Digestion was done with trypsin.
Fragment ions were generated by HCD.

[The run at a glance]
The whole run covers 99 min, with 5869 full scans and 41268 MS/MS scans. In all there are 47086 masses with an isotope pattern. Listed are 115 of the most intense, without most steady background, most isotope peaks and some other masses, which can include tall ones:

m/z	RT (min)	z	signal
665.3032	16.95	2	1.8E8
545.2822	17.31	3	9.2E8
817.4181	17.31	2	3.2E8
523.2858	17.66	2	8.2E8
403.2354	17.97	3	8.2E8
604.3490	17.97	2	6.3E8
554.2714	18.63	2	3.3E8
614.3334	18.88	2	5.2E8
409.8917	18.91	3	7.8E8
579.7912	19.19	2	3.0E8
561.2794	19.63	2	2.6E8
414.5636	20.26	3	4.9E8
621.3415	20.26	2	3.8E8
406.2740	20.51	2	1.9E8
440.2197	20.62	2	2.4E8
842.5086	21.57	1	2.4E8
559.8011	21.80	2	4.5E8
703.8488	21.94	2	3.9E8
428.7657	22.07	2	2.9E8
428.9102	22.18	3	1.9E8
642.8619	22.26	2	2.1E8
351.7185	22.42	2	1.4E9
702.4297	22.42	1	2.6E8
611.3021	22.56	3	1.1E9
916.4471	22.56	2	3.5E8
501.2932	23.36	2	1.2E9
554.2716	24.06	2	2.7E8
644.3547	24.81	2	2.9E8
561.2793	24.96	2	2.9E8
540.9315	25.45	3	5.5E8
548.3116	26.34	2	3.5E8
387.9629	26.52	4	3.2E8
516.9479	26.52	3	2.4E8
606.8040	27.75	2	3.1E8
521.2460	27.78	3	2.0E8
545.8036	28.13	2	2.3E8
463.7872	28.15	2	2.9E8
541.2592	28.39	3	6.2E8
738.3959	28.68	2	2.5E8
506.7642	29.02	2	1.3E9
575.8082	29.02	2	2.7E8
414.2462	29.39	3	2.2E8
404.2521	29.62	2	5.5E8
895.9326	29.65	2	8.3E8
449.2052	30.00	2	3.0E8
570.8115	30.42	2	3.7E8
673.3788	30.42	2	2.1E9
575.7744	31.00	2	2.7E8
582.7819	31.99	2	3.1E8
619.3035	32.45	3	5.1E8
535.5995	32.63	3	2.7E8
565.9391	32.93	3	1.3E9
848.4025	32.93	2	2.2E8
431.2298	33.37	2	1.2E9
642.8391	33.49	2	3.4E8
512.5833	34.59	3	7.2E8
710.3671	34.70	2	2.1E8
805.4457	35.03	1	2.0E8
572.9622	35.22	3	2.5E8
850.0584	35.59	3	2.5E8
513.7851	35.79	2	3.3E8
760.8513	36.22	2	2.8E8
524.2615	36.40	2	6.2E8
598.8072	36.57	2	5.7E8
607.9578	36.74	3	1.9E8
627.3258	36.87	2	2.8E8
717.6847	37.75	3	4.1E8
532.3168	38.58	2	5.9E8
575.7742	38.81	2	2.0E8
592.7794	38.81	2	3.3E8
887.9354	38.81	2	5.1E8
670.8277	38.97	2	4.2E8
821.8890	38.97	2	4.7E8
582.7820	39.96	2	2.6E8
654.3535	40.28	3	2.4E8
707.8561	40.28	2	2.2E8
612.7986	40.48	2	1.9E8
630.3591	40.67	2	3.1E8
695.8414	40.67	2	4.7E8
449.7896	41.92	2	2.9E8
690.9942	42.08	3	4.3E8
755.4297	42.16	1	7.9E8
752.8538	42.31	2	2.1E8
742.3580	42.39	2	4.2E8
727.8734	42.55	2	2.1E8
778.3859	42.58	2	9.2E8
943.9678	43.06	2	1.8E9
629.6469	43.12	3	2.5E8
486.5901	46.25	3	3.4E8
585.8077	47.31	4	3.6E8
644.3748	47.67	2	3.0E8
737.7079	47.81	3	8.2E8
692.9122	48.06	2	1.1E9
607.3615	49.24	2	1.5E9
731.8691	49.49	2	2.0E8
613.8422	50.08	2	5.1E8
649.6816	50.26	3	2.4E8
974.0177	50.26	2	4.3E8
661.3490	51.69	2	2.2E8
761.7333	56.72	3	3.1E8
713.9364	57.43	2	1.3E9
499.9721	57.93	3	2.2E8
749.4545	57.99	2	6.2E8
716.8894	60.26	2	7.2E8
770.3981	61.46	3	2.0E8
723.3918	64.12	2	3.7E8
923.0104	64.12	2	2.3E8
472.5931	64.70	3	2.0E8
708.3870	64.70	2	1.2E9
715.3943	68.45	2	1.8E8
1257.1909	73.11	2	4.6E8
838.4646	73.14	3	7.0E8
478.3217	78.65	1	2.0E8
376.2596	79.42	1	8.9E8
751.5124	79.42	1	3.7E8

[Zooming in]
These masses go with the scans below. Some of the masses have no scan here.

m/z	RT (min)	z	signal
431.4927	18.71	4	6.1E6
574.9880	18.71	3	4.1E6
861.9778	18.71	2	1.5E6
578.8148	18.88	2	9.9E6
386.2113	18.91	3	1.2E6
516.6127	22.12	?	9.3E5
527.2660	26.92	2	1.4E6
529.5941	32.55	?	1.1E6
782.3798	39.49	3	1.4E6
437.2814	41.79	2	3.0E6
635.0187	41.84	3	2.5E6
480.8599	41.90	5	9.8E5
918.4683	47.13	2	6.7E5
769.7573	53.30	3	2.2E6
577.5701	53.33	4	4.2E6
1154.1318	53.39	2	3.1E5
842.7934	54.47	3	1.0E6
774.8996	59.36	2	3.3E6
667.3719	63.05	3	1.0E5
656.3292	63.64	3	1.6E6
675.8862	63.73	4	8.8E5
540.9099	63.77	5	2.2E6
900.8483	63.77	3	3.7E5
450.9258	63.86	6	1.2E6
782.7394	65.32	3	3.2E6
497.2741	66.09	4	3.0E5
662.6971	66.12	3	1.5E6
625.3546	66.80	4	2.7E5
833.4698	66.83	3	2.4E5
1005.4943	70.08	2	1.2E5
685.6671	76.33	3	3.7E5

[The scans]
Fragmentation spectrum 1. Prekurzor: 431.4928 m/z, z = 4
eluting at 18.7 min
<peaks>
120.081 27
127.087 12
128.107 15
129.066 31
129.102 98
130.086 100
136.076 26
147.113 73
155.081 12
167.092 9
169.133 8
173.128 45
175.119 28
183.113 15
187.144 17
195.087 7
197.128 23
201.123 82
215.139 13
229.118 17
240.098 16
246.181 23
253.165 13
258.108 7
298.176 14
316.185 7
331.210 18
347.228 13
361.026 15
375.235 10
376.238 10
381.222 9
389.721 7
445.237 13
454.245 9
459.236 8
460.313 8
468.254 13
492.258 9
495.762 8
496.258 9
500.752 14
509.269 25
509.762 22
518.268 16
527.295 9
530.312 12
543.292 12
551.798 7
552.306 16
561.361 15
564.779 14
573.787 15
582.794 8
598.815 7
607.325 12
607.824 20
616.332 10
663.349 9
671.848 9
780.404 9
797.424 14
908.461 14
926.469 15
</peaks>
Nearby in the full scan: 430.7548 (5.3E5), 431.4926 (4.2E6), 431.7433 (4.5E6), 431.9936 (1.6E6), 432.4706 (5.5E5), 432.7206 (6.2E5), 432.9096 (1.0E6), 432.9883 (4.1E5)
Peak labels:
mz,ion
147.113,y1 +K
246.181,y2 +V
347.228,y3 +T
460.313,y4 +L
561.361,y5 +T
229.118,b2 +VE
129.102,y1-H2O
130.086,y1-NH3
492.258,y10-NH3++
780.404,b15-NH3++
201.123,a2
298.176,int TLT-H2O
316.185,int TLT
527.295,int EQLR
Call: VEQLRPGTSGHTLTVK [0.90]

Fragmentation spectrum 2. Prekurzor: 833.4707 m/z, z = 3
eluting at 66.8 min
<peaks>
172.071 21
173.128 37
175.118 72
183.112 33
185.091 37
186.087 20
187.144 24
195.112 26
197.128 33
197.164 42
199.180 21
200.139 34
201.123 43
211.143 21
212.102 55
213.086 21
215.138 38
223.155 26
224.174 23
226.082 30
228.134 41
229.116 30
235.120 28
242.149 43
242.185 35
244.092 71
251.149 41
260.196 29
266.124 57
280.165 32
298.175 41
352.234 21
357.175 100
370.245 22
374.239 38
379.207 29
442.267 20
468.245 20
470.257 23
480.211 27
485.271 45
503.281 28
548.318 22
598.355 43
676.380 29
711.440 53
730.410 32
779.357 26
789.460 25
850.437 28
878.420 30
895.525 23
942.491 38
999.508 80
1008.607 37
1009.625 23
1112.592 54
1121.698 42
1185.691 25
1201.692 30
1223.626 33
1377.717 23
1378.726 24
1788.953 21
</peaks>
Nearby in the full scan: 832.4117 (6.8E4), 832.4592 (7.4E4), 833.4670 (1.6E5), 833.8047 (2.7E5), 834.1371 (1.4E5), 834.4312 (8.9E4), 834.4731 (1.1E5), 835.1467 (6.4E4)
Peak labels:
mz,ion
260.196,y2 +LK
374.239,y3 +N
503.281,y4 +E
730.410,y6 +NL
942.491,y8 +PD
999.508,y9 +G
1112.592,y10 +L
1377.717,y12 +HQ
242.185,b2 +KL
370.245,b3 +Q
485.271,b4 +D
598.355,b5 +I
711.440,b6 +L
895.525,b8 +PS
1008.607,b9 +I
1121.698,b10 +I
1223.626,y11-NH3
224.174,b2-H2O
352.234,b3-H2O
468.245,b4-NH3
280.165,int LPS-H2O
298.175,int LPS
357.175,int LQD
379.207,int IHQ
470.257,int LQDI
548.318,int PSIIH
676.380,int PSIIHQ
1378.726,y12 isotope
Call: KLQDILPSIIHQLGPDNLENLK [0.99]

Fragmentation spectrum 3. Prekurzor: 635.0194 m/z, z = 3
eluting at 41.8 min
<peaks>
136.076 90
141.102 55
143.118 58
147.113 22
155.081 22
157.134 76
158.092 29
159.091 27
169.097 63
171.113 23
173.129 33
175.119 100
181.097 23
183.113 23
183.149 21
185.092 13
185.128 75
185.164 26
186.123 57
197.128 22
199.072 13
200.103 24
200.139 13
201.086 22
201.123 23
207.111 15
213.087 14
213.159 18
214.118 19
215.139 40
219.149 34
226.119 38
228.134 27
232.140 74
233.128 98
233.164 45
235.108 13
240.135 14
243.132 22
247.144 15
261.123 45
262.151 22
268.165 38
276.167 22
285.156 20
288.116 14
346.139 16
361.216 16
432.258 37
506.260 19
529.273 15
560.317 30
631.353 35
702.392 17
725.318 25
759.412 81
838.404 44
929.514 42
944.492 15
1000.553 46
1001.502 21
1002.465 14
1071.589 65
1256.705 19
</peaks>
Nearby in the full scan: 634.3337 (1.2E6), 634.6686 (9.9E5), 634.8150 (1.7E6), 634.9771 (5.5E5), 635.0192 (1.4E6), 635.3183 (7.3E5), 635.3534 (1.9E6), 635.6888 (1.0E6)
Peak labels:
mz,ion
175.119,y1 +R
262.151,y2 +S
361.216,y3 +V
432.258,y4 +A
560.317,y5 +Q
631.353,y6 +A
702.392,y7 +A
759.412,y8 +G
929.514,y10 +GI
1000.553,y11 +A
1071.589,y12 +A
1256.705,y13 +K[Carbamidomethyl]
185.128,b2 +IA
158.092,y1-NH3
157.134,a2
200.103,int AAG
228.134,int GIG
Call: IAESFVK[Carbamidomethyl]AAGIGAAQAVSR [0.65] / [Carbamidomethyl]-IAESFVKAAGIGAAQAVSR [0.05] / anything else [0.30]

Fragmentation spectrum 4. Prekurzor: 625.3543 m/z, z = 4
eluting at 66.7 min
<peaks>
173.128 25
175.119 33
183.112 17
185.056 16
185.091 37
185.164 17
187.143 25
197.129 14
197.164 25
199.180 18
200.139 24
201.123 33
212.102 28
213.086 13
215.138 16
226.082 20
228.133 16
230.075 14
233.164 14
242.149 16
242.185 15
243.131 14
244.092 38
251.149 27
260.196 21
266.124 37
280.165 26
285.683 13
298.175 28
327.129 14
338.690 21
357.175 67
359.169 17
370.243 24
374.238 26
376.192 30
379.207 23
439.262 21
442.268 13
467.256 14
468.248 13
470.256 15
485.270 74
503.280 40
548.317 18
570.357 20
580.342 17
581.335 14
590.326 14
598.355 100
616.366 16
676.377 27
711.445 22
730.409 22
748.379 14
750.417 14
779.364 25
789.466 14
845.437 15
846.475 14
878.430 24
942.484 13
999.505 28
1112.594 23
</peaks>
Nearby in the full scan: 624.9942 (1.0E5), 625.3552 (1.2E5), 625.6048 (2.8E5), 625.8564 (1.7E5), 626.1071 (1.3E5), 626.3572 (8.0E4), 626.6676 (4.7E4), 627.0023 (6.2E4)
Same neutral mass as scan 2, in a different charge state and at about the same time. Shared peaks include scan 2's b6, y2, y3, y4, y6, y8, y9 and y10.
Peak labels:
mz,ion
260.196,y2 +LK
374.238,y3 +N
503.280,y4 +E
616.366,y5 +L
730.409,y6 +N
845.437,y7 +D
942.484,y8 +P
999.505,y9 +G
1112.594,y10 +L
242.185,b2 +KL
370.243,b3 +Q
485.270,b4 +D
598.355,b5 +I
711.445,b6 +L
590.326,b16+++
467.256,b4-H2O
468.248,b4-NH3
580.342,b5-H2O
581.335,b5-NH3
439.262,b8-H2O++
570.357,a5
280.165,int LPS-H2O
298.175,int LPS
327.129,int PDN
357.175,int LQD
379.207,int IHQ
470.256,int LQDI
548.317,int PSIIH
676.377,int PSIIHQ
Call: KLQDILPSIIHQLGPDNLENLK [0.99]

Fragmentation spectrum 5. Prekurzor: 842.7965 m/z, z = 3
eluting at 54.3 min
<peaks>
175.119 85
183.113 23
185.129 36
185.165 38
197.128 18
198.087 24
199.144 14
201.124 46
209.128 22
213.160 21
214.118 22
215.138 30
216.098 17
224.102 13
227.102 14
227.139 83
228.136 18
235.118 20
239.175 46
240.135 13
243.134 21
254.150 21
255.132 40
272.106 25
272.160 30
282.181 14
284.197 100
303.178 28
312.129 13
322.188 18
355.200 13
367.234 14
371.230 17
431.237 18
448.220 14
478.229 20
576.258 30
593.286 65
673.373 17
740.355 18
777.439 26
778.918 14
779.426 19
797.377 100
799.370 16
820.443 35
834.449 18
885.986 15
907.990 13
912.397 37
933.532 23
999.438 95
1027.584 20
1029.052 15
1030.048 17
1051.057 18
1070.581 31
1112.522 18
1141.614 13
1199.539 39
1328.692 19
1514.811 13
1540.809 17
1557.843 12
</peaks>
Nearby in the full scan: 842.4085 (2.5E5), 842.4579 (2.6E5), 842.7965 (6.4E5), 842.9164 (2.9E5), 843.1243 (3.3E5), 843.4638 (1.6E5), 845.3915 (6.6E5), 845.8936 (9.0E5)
Peak labels:
mz,ion
175.119,y1 +R
303.178,y3 +GA
431.237,y4 +Q
777.439,y7 +FAK
1027.584,y9 +HL
885.986,y17++
1029.052,y21++
371.230,b3 +[Carbamidomethyl]-VTI
1070.581,b12
240.135,b2-H2O
Call: [Carbamidomethyl]-VTIVTGGASGIGKETAHLFAKQGAR [0.25] / anything else [0.75]

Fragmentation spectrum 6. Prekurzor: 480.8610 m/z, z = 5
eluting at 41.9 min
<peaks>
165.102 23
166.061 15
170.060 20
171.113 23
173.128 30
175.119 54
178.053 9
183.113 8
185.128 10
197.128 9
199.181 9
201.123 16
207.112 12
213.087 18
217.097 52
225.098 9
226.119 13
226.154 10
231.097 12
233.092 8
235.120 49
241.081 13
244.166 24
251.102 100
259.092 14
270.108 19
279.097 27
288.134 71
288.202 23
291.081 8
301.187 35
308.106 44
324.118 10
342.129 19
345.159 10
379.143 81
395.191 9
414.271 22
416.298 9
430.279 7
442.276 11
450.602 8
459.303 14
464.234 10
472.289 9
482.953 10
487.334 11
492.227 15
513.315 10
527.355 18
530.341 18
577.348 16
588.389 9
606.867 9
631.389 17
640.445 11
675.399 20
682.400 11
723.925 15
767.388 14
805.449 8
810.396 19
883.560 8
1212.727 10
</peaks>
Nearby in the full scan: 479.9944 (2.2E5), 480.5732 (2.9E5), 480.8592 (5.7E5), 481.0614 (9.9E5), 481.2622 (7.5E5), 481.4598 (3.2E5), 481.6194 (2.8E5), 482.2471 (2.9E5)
Peak labels:
mz,ion
244.166,y2 +PK
301.187,y3 +G
414.271,y4 +L
527.355,y5 +I
640.445,y6 +I
883.560,y8 +DK
1212.727,y11 +SNK
606.867,y11++
675.399,y12++ +H
450.602,y12+++
723.925,y13++ +P
482.953,y13+++
308.106,b2 +FC[Carbamidomethyl]
379.143,b3 +A
492.227,b4 +L
226.154,y2-H2O
464.234,a4
345.159,int C[Carbamidomethyl]AL
Call: FC[Carbamidomethyl]ALIDYAPHSNKDKIILGPK [0.99]

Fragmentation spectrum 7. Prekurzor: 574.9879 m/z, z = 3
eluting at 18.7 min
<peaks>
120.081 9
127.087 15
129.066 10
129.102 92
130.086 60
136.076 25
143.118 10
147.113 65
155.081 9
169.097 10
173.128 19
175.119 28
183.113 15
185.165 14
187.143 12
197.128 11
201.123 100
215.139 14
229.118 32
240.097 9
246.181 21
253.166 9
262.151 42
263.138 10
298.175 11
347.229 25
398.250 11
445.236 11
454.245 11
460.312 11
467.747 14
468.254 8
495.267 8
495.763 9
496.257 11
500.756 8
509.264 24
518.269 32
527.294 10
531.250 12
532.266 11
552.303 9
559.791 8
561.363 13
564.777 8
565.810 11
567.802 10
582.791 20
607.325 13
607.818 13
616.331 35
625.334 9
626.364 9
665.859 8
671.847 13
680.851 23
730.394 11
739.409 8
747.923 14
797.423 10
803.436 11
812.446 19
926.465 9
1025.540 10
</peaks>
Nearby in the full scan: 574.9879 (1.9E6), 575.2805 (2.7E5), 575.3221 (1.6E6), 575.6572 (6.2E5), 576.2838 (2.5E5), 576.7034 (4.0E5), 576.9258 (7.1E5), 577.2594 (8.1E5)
The same neutral mass as scan 1, in a different charge state and at about the same time. Recurring here: scan 1's b2, y1, y2, y3, y4 and y5.
Peak labels:
mz,ion
147.113,y1 +K
246.181,y2 +V
347.229,y3 +T
460.312,y4 +L
561.363,y5 +T
747.923,y14++
812.446,y15++ +E
229.118,b2 +VE
626.364,b5 +QLR
1025.540,b10
129.102,y1-H2O
130.086,y1-NH3
739.409,y14-NH3++
803.436,y15-H2O++
201.123,a2
398.250,int QLR
527.294,int EQLR
Call: VEQLRPGTSGHTLTVK [0.99]

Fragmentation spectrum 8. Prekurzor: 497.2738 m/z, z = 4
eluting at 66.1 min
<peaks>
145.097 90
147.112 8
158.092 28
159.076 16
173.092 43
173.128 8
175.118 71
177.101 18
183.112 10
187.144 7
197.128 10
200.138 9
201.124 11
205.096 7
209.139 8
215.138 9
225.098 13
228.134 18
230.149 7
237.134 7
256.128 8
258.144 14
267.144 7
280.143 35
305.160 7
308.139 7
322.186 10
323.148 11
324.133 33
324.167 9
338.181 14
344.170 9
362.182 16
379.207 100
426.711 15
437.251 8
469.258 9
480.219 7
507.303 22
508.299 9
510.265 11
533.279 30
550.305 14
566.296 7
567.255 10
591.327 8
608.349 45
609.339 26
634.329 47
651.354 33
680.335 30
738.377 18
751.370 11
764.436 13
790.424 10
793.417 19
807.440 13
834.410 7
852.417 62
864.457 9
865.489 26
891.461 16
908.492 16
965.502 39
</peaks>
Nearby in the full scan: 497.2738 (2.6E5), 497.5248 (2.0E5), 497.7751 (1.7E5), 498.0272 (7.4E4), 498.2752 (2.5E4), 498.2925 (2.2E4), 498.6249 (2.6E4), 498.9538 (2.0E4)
Peak labels:
mz,ion
175.118,y1 +R
322.186,y2 +F
379.207,y3 +G
550.305,y4 +K[Carbamyl]
651.354,y5 +T
807.440,y7 +GV
908.492,y8 +T
173.092,b2 +TA
510.265,b5 +LSH
609.339,b6 +V
738.377,b7 +E
852.417,b8 +N
426.711,b8++
965.502,b9 +L
158.092,y1-NH3
305.160,y2-NH3
362.182,y3-NH3
533.279,y4-NH3
267.144,y4-NH3++
634.329,y5-NH3
790.424,y7-NH3
891.461,y8-NH3
591.327,b6-H2O
834.410,b8-H2O
145.097,a2
159.076,int TG
173.128,int LS-CO
177.101,int GF-CO
183.112,int LS-H2O
187.144,int IT-CO
197.128,int IT-H2O
200.138,int NL-CO
201.124,int LS
205.096,int GF
209.139,int HV-CO
215.138,int IT
225.098,int SH
228.134,int NL
237.134,int HV
258.144,int TGV
324.167,int SHV
338.181,int LSH
437.251,int LSHV
480.219,int HVEN
Call: TALSHVENLITGVTK[Carbamyl]GFR [0.90]

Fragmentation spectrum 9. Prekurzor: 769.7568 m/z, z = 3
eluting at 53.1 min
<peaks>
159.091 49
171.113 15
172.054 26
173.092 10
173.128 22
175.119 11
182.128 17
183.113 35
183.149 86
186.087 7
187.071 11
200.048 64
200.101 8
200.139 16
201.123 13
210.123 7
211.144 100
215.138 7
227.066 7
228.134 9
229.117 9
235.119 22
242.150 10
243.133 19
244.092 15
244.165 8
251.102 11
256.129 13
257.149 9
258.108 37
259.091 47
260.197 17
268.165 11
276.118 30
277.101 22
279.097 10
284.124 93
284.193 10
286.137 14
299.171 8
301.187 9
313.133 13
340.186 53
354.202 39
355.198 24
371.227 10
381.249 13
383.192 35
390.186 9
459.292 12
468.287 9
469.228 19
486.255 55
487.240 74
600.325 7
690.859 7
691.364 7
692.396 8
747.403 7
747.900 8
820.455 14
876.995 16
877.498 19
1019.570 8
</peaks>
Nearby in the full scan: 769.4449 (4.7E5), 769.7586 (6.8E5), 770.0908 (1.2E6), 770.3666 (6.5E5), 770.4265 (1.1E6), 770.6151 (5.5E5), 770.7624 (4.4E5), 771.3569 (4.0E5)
Peak labels:
mz,ion
260.197,y2 +IK
459.292,y4 +AQ
692.396,y12++
820.455,y15++ +ANA
876.995,y16++ +L
1019.570,y19++ +GEV
173.092,b2 +AT
371.227,y3-NH3
242.150,a3
877.498,y16++ isotope
Call: ATPGEVLANAFGLRHSQVAQIK [0.90]

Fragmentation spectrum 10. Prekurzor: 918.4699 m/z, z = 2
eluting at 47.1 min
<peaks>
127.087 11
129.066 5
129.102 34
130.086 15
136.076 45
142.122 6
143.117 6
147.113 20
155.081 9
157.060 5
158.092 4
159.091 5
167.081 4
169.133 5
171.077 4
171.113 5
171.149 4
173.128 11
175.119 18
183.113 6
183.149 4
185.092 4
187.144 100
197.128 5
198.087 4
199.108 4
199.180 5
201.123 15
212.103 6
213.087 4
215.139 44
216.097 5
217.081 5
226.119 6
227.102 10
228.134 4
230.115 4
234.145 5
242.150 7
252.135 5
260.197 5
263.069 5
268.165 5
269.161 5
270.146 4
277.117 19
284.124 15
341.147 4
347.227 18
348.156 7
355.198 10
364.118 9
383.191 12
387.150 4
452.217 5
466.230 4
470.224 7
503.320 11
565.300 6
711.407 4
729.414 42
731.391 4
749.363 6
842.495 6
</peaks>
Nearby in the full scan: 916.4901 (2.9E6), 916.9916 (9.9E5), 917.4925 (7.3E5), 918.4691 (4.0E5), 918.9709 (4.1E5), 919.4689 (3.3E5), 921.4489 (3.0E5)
Peak labels:
mz,ion
147.113,y1 +K
260.197,y2 +I
347.227,y3 +S
503.320,y5 +GV
729.414,y7 +PE
842.495,y8 +I
215.139,b2 +TI
129.102,y1-H2O
130.086,y1-NH3
711.407,y7-H2O
197.128,b2-H2O
187.144,a2
284.124,int PEG
364.118,int TM[Oxidation]D
383.191,int PEGV
470.224,int PEGVS
Call: TILSSETM[Oxidation]DIPEGVSIK [0.90]

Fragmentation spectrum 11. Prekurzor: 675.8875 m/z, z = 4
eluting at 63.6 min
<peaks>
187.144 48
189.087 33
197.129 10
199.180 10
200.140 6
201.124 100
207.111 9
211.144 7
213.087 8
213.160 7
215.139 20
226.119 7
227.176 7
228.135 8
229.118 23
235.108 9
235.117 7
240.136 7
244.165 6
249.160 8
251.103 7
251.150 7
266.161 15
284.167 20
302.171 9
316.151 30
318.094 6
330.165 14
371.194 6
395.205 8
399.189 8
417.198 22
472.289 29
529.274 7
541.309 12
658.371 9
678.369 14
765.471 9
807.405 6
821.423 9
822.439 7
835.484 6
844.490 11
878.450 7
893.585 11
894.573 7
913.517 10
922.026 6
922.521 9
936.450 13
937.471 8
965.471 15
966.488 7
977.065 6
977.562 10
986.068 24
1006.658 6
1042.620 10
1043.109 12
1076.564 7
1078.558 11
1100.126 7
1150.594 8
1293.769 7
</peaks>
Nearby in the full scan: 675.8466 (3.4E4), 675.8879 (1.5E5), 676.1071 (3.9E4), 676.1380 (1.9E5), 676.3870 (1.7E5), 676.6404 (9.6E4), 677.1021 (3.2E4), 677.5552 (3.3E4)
Peak labels:
mz,ion
541.309,y5
678.369,y6 +H
807.405,y7 +E
878.450,y8 +A
965.471,y9 +S
1078.558,y10 +L
986.068,y17++
1042.620,y18++ +L
1100.126,y19++ +D
201.124,b2 +TV
302.171,b3 +T
266.161,y2-H2O
395.205,y7-H2O++
977.065,y17-H2O++
977.562,y17-NH3++
371.194,b4-H2O
316.151,int SLD
417.198,int TSLD
Call: TVTSLDLPVLRWLKLSAEHGSLHK [0.99]

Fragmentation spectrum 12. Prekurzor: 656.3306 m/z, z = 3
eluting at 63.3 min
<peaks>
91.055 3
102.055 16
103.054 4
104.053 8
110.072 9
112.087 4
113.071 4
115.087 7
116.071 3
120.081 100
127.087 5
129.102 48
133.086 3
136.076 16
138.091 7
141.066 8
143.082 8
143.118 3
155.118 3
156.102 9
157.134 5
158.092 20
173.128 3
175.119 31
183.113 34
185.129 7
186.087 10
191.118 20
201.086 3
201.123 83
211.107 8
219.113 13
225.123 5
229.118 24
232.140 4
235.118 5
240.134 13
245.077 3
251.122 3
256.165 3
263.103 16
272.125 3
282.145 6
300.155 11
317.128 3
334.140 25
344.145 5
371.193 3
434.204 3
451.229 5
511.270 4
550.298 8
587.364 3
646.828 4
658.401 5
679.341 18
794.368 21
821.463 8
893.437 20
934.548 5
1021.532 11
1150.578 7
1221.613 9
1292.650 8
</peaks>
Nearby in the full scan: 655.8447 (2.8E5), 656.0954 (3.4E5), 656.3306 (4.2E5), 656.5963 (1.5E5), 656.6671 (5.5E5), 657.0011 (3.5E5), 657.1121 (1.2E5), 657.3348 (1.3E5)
Peak labels:
mz,ion
175.119,y1 +R
451.229,y3 +FE
550.298,y4 +V
679.341,y5 +E
794.368,y6 +D
893.437,y7 +V
1021.532,y8 +K
511.270,y8++
1150.578,y9 +E
1221.613,y10 +A
1292.650,y11 +A
646.828,y11++
229.118,b2 +EV
300.155,b3 +A
158.092,y1-NH3
434.204,y3-NH3
211.107,b2-H2O
282.145,b3-H2O
102.055,a1
201.123,a2
115.087,int AA-CO
143.082,int AA
157.134,int IA-CO
185.129,int IA
191.118,int AF-CO
201.086,int AE
219.113,int AF
245.077,int DE
256.165,int IAA
263.103,int FD
272.125,int AAE
334.140,int AFD
344.145,int VDE
371.193,int DIAA
112.087,imm. R-NH3
120.081,imm. F
Call: EVAFDIAAEKVDEVFER [0.99]

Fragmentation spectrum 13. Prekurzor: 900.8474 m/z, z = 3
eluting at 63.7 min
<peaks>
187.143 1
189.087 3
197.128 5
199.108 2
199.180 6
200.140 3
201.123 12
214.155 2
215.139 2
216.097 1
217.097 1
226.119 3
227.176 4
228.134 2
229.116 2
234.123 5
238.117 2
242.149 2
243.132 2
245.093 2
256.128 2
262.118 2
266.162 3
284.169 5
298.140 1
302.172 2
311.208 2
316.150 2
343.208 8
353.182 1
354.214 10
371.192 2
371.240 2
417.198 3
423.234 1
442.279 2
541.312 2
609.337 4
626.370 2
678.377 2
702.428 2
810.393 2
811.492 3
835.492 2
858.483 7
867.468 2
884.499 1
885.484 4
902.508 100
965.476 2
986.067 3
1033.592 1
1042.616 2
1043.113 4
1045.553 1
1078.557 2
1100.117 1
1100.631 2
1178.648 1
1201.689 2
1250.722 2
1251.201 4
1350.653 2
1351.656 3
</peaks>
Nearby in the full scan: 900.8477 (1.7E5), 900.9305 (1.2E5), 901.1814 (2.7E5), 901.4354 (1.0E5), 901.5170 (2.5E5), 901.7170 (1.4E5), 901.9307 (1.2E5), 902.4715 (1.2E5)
Same neutral mass as scan 11, at another charge and at about the same time. Recurring here: scan 11's b3, y5, y6, y9, y10, y17++, y18++ and y19++.
Peak labels:
mz,ion
284.169,y2 +HK
541.312,y5 +GSL
678.377,y6 +H
965.476,y9 +SAE
1078.557,y10 +L
986.067,y17++
1042.616,y18++ +L
1100.117,y19++ +D
1250.722,y22++ +TSL
201.123,b2 +TV
302.172,b3 +T
266.162,y2-H2O
1033.592,y18-H2O++
371.192,b4-H2O
1100.631,b20-NH3++
1043.113,y18++ isotope
Call: TVTSLDLPVLRWLKLSAEHGSLHK [0.90]

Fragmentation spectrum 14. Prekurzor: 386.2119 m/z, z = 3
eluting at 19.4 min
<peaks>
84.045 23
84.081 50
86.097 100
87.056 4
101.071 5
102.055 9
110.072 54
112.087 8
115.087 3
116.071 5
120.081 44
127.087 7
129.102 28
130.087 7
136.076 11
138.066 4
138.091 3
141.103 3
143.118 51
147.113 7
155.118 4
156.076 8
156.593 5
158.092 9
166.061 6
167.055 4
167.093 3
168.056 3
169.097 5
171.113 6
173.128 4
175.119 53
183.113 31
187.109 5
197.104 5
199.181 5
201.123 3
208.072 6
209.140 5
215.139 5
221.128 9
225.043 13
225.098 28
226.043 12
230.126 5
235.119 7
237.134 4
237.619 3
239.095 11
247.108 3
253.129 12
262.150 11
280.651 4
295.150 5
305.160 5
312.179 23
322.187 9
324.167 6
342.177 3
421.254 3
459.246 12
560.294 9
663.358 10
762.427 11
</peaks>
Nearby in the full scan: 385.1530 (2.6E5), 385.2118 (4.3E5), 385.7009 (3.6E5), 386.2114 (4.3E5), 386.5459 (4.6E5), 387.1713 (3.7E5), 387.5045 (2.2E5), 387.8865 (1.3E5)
Peak labels:
mz,ion
175.119,y1 +R
322.187,y2 +F
421.254,y3 +V
663.358,y5 +NQ
762.427,y6 +V
171.113,b2 +AV
158.092,y1-NH3
305.160,y2-NH3
143.118,a2
324.167,int VSH
342.177,int VNQ
84.045,imm. Q-NH3
87.056,imm. N
101.071,imm. Q
110.072,imm. H
112.087,imm. R-NH3
120.081,imm. F
Call: AVSHVNQVFR [0.99]

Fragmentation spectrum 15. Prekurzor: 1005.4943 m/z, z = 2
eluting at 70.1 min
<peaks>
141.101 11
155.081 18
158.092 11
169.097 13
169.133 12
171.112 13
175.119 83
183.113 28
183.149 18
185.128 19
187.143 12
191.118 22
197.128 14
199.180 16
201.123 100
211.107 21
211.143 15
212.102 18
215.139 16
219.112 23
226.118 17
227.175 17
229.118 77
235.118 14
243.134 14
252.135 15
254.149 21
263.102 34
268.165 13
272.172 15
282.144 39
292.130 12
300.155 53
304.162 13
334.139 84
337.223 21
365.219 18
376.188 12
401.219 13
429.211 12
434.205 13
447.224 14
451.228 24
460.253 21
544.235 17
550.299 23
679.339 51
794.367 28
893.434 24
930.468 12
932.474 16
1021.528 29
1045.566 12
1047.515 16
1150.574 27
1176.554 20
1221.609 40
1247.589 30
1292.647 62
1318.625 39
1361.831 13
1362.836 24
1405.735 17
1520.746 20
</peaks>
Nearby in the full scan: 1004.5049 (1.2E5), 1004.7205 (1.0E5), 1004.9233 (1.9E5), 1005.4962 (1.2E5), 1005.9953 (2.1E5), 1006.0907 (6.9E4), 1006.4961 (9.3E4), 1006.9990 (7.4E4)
Peak labels: no assignments
Call: no reliable match

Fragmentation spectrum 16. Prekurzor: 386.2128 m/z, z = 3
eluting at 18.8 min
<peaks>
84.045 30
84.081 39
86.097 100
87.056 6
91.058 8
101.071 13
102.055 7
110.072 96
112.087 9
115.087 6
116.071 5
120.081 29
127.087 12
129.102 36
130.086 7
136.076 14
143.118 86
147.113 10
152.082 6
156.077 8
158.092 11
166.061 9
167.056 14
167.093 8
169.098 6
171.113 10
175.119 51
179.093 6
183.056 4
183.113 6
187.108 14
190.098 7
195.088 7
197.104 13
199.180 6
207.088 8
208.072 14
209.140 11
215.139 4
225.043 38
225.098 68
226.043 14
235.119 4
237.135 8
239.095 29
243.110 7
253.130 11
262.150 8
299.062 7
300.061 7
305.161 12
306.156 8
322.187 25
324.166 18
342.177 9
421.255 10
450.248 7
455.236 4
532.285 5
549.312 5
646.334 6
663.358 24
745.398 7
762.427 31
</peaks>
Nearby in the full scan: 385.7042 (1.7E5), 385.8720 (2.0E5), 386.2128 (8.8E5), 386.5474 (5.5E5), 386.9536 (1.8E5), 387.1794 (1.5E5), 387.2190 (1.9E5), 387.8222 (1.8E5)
The same precursor as scan 14. Recurring here: that scan's b2, y1, y2, y3, y5 and y6.
Peak labels:
mz,ion
175.119,y1 +R
322.187,y2 +F
421.255,y3 +V
549.312,y4 +Q
663.358,y5 +N
762.427,y6 +V
450.248,y7++ +H
171.113,b2 +AV
158.092,y1-NH3
305.161,y2-NH3
532.285,y4-NH3
646.334,y5-NH3
745.398,y6-NH3
143.118,a2
306.156,int VSH-H2O
324.166,int VSH
342.177,int VNQ
84.045,imm. Q-NH3
87.056,imm. N
101.071,imm. Q
110.072,imm. H
112.087,imm. R-NH3
120.081,imm. F
Call: AVSHVNQVFR [0.99]

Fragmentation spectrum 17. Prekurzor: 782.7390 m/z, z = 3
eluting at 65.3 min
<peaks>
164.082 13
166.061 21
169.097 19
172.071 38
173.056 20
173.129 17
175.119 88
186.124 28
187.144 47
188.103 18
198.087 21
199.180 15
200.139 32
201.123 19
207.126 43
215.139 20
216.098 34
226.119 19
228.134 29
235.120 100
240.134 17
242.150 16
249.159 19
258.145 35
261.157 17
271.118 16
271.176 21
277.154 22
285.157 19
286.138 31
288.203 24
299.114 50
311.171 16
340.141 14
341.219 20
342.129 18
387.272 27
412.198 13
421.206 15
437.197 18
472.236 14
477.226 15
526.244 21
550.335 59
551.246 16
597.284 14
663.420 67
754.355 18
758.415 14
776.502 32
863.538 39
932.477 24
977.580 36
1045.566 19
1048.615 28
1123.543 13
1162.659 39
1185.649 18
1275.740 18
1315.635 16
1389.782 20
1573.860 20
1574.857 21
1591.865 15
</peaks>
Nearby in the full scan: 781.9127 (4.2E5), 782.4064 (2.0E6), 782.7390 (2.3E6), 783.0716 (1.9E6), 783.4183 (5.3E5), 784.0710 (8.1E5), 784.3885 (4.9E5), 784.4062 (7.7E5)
Peak labels:
mz,ion
175.119,y1 +R
288.203,y2 +I
387.272,y3 +V
550.335,y4 +Y
663.420,y5 +L
776.502,y6 +L
863.538,y7 +S
977.580,y8 +N
1048.615,y9 +A
1162.659,y10 +N
172.071,b2 +NG
285.157,b3 +I
271.176,y2-NH3
Call: NGIYAPHWNMNANSLLYVIR [0.90]

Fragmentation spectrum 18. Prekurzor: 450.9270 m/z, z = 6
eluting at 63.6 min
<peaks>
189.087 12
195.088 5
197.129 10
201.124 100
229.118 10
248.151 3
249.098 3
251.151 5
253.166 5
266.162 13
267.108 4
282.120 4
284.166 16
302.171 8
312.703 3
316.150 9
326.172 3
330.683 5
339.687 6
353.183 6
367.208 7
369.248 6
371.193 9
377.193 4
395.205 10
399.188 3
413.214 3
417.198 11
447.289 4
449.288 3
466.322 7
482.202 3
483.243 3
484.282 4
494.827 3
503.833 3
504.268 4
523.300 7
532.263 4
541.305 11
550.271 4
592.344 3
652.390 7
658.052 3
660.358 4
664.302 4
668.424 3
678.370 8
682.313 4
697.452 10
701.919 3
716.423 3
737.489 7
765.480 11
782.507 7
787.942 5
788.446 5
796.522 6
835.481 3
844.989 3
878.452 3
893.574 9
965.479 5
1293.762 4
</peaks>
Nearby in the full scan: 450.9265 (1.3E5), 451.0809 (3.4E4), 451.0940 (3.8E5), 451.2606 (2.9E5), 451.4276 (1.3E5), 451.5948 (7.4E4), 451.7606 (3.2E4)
Same neutral mass as scan 13, at another charge and at about the same time. Recurring here: scan 13's b2, b3, y2, y5, y6 and y9.
Peak labels:
mz,ion
284.166,y2 +HK
484.282,y4 +SL
541.305,y5 +G
678.370,y6 +H
339.687,y6++
878.452,y8 +AE
965.479,y9 +S
483.243,y9++
592.344,y15+++
201.124,b2 +TV
302.171,b3 +T
266.162,y2-H2O
523.300,y5-H2O
660.358,y6-H2O
330.683,y6-H2O++
395.205,y7-H2O++
371.193,b4-H2O
189.087,int TS
195.088,int HG
197.129,int PV
229.118,int LD
249.098,int EH-H2O
251.151,int LH
267.108,int EH
282.120,int HGS
316.150,int SLD
326.172,int DLP
417.198,int TSLD
652.390,int PVLRW
765.480,int PVLRWL
Call: TVTSLDLPVLRWLKLSAEHGSLHK [0.90]

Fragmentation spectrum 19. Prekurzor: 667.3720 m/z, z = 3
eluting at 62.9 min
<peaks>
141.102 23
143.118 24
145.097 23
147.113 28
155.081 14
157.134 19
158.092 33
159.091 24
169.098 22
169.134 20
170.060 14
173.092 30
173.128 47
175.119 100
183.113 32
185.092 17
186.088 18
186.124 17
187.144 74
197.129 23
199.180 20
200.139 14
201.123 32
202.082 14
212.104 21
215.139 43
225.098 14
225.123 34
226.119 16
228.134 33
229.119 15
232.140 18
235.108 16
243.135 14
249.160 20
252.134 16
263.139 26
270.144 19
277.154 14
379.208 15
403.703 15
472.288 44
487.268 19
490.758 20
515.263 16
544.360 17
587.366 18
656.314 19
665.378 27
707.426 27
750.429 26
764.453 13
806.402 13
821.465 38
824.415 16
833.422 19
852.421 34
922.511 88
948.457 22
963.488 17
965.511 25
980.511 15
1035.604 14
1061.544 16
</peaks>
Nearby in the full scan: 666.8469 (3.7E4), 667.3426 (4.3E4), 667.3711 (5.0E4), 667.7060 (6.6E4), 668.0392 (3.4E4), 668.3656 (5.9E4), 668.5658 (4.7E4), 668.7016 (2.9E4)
Relative to scan 8, this peptide measures about 14.03 Da heavier. Shared peaks include that scan's b2, b8, b9, y1 and y3. Moved by the same mass: that scan's y5 to 665.378, y7 to 821.465, y8 to 922.511.
Peak labels:
mz,ion
175.119,y1 +R
379.208,y3 +GF
665.378,y5 +TK[Carbamidomethyl]
764.453,y6 +V
821.465,y7 +G
922.511,y8 +T
1035.604,y9 +I
173.092,b2 +TA
852.421,b8
965.511,b9 +L
158.092,y1-NH3
155.081,b2-H2O
145.097,a2
Call: TALSHVENLITGVTK[Carbamidomethyl]GFR [0.70] / anything else [0.30]

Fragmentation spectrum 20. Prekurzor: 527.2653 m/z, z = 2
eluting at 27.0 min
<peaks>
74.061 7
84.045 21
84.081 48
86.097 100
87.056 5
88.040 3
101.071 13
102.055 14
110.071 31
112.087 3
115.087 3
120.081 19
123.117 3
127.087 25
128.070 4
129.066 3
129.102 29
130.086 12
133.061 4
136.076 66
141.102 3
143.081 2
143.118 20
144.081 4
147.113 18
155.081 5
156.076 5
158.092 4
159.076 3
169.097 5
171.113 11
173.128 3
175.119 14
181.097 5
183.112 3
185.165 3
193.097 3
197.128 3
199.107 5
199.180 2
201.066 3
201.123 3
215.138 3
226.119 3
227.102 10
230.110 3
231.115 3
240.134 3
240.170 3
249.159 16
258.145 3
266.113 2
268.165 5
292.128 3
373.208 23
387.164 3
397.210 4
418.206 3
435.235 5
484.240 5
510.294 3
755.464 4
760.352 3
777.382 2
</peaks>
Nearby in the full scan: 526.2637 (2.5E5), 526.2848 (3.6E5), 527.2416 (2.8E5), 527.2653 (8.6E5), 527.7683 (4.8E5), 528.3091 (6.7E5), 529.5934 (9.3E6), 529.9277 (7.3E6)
Peak labels:
mz,ion
147.113,y1 +K
373.208,y3 +PE
777.382,y6 +QFE
129.102,y1-H2O
130.086,y1-NH3
258.145,y2-H2O
484.240,y4-H2O
760.352,b6-H2O
249.159,a2
199.107,int EP-CO
227.102,int EP
292.128,int YQ
84.045,imm. E-H2O
84.081,imm. K-NH3
86.097,imm. L/I
101.071,imm. Q
102.055,imm. E
120.081,imm. F
136.076,imm. Y
Call: LYQFEPEK [0.90]

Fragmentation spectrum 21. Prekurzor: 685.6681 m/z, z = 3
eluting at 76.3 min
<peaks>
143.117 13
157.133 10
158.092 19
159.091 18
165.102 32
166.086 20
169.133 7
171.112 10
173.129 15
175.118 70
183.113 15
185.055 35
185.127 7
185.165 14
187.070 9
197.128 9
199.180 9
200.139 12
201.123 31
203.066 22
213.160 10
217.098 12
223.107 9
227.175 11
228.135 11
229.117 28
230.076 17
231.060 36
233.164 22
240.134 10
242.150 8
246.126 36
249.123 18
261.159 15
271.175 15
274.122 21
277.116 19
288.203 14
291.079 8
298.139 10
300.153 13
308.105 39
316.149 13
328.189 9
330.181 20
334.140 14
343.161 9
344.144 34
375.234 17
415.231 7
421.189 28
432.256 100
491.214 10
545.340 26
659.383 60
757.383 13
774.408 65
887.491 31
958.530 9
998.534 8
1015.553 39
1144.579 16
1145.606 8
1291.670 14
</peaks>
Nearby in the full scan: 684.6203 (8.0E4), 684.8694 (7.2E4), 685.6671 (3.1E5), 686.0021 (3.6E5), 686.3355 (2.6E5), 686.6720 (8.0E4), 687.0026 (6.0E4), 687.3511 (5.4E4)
Peak labels:
mz,ion
175.118,y1 +R
288.203,y2 +L
375.234,y3 +S
432.256,y4 +G
545.340,y5 +L
659.383,y6 +N
774.408,y7 +D
887.491,y8 +L
958.530,y9 +A
1015.553,y10 +G
1291.670,y12 +FE
231.060,b2 +DD
344.144,b3 +I
491.214,b4 +F
158.092,y1-NH3
271.175,y2-NH3
415.231,y4-NH3
757.383,y7-NH3
203.066,a2
316.149,a3
143.117,int LG-CO
157.133,int AL-CO
171.112,int LG
173.129,int SL-CO
183.113,int SL-H2O
185.127,int AL
187.070,int EG
200.139,int NL-CO
201.123,int SL
228.135,int NL
229.117,int DI
230.076,int DN
233.164,int IF-CO
242.150,int GAL
246.126,int C[Carbamidomethyl]L-CO
249.123,int FE-CO
261.159,int IF
274.122,int C[Carbamidomethyl]L
277.116,int FE
300.153,int ALD
308.105,int FC[Carbamidomethyl]
334.140,int FEG
343.161,int LDN
421.189,int IFC[Carbamidomethyl]
Call: DDIFC[Carbamidomethyl]LFEGALDNLGSLR [0.99]

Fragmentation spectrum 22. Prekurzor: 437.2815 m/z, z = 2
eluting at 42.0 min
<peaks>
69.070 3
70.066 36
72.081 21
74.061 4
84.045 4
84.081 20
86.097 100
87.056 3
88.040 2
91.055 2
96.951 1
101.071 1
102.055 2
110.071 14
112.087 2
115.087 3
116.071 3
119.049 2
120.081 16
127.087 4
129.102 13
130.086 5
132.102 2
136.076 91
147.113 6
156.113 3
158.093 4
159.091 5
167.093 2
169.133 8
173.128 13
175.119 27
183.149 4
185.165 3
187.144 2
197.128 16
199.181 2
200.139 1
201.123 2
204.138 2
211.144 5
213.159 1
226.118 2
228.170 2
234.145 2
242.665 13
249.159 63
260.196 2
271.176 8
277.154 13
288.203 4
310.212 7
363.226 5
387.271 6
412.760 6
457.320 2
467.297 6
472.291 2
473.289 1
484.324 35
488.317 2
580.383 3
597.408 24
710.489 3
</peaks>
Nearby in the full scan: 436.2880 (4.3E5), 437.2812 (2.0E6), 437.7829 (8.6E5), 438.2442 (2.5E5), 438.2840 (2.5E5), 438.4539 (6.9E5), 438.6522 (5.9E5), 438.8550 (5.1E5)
Peak labels:
mz,ion
175.119,y1 +R
288.203,y2 +I
387.271,y3 +V
484.324,y4 +P
242.665,y4++
597.408,y5 +L
710.489,y6 +I
277.154,b2 +YI
158.093,y1-NH3
271.176,y2-NH3
467.297,y4-NH3
580.383,y5-NH3
249.159,a2
169.133,int PV-CO
183.149,int LP-CO
185.165,int VI-CO
197.128,int PV
211.144,int LP
213.159,int VI
310.212,int LPV
70.066,imm. P
72.081,imm. V
86.097,imm. L/I
112.087,imm. R-NH3
136.076,imm. Y
Call: YILPVIR [0.99]

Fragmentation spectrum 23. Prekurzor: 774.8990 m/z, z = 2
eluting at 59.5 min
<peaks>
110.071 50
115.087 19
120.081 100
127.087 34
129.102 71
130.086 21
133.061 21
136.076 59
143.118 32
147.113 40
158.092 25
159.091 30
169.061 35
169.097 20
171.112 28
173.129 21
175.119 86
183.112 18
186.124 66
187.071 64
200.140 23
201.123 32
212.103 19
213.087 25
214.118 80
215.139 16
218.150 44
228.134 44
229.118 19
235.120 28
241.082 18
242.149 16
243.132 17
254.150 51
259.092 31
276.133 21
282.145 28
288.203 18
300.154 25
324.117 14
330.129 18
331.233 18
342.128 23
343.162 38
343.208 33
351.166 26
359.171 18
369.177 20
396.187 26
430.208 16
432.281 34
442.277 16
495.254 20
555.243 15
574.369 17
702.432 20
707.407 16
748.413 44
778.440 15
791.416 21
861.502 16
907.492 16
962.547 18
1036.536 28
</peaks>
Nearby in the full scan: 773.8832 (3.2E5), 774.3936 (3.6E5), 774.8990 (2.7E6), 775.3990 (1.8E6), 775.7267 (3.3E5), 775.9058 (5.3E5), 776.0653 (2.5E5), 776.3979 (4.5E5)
Peak labels:
mz,ion
147.113,y1 +K
218.150,y2 +A
331.233,y3 +I
432.281,y4 +T
707.407,y6 +FQ
778.440,y7 +A
907.492,y8 +E
1036.536,y9 +E
187.071,b2 +EG
300.154,b3 +I
129.102,y1-H2O
130.086,y1-NH3
200.140,y2-H2O
201.123,y2-NH3
169.061,b2-H2O
282.145,b3-H2O
396.187,b4-H2O
495.254,b5-H2O
330.129,int EEA
343.162,int NVE
120.081,imm. F
Call: EGINVEEAFQTIAK [0.99]

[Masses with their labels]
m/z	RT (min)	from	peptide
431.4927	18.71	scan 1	VEQLRPGTSGHTLTVK
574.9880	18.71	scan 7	VEQLRPGTSGHTLTVK
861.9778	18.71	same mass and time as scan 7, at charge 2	VEQLRPGTSGHTLTVK
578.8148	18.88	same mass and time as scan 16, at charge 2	AVSHVNQVFR
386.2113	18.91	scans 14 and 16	AVSHVNQVFR
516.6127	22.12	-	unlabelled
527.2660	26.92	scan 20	LYQFEPEK
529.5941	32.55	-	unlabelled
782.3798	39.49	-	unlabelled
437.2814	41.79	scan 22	YILPVIR
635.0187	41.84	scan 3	IAESFVK[Carbamidomethyl]AAGIGAAQAVSR (uncertain)
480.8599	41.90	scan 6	FC[Carbamidomethyl]ALIDYAPHSNKDKIILGPK
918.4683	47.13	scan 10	TILSSETM[Oxidation]DIPEGVSIK
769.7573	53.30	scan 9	ATPGEVLANAFGLRHSQVAQIK
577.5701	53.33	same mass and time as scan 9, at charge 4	ATPGEVLANAFGLRHSQVAQIK
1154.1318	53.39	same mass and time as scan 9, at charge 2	ATPGEVLANAFGLRHSQVAQIK
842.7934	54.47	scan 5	[Carbamidomethyl]-VTIVTGGASGIGKETAHLFAKQGAR (only a guess)
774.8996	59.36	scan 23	EGINVEEAFQTIAK
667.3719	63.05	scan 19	TALSHVENLITGVTK[Carbamidomethyl]GFR (uncertain)
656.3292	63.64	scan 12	EVAFDIAAEKVDEVFER
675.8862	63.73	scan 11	TVTSLDLPVLRWLKLSAEHGSLHK
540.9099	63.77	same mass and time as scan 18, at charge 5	TVTSLDLPVLRWLKLSAEHGSLHK
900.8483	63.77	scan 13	TVTSLDLPVLRWLKLSAEHGSLHK
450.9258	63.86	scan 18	TVTSLDLPVLRWLKLSAEHGSLHK
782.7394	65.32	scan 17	NGIYAPHWNMNANSLLYVIR
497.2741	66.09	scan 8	TALSHVENLITGVTK[Carbamyl]GFR
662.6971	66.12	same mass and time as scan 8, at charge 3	TALSHVENLITGVTK[Carbamyl]GFR
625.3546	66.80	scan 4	KLQDILPSIIHQLGPDNLENLK
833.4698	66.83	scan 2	KLQDILPSIIHQLGPDNLENLK
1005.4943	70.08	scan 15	unlabelled
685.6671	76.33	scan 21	DDIFC[Carbamidomethyl]LFEGALDNLGSLR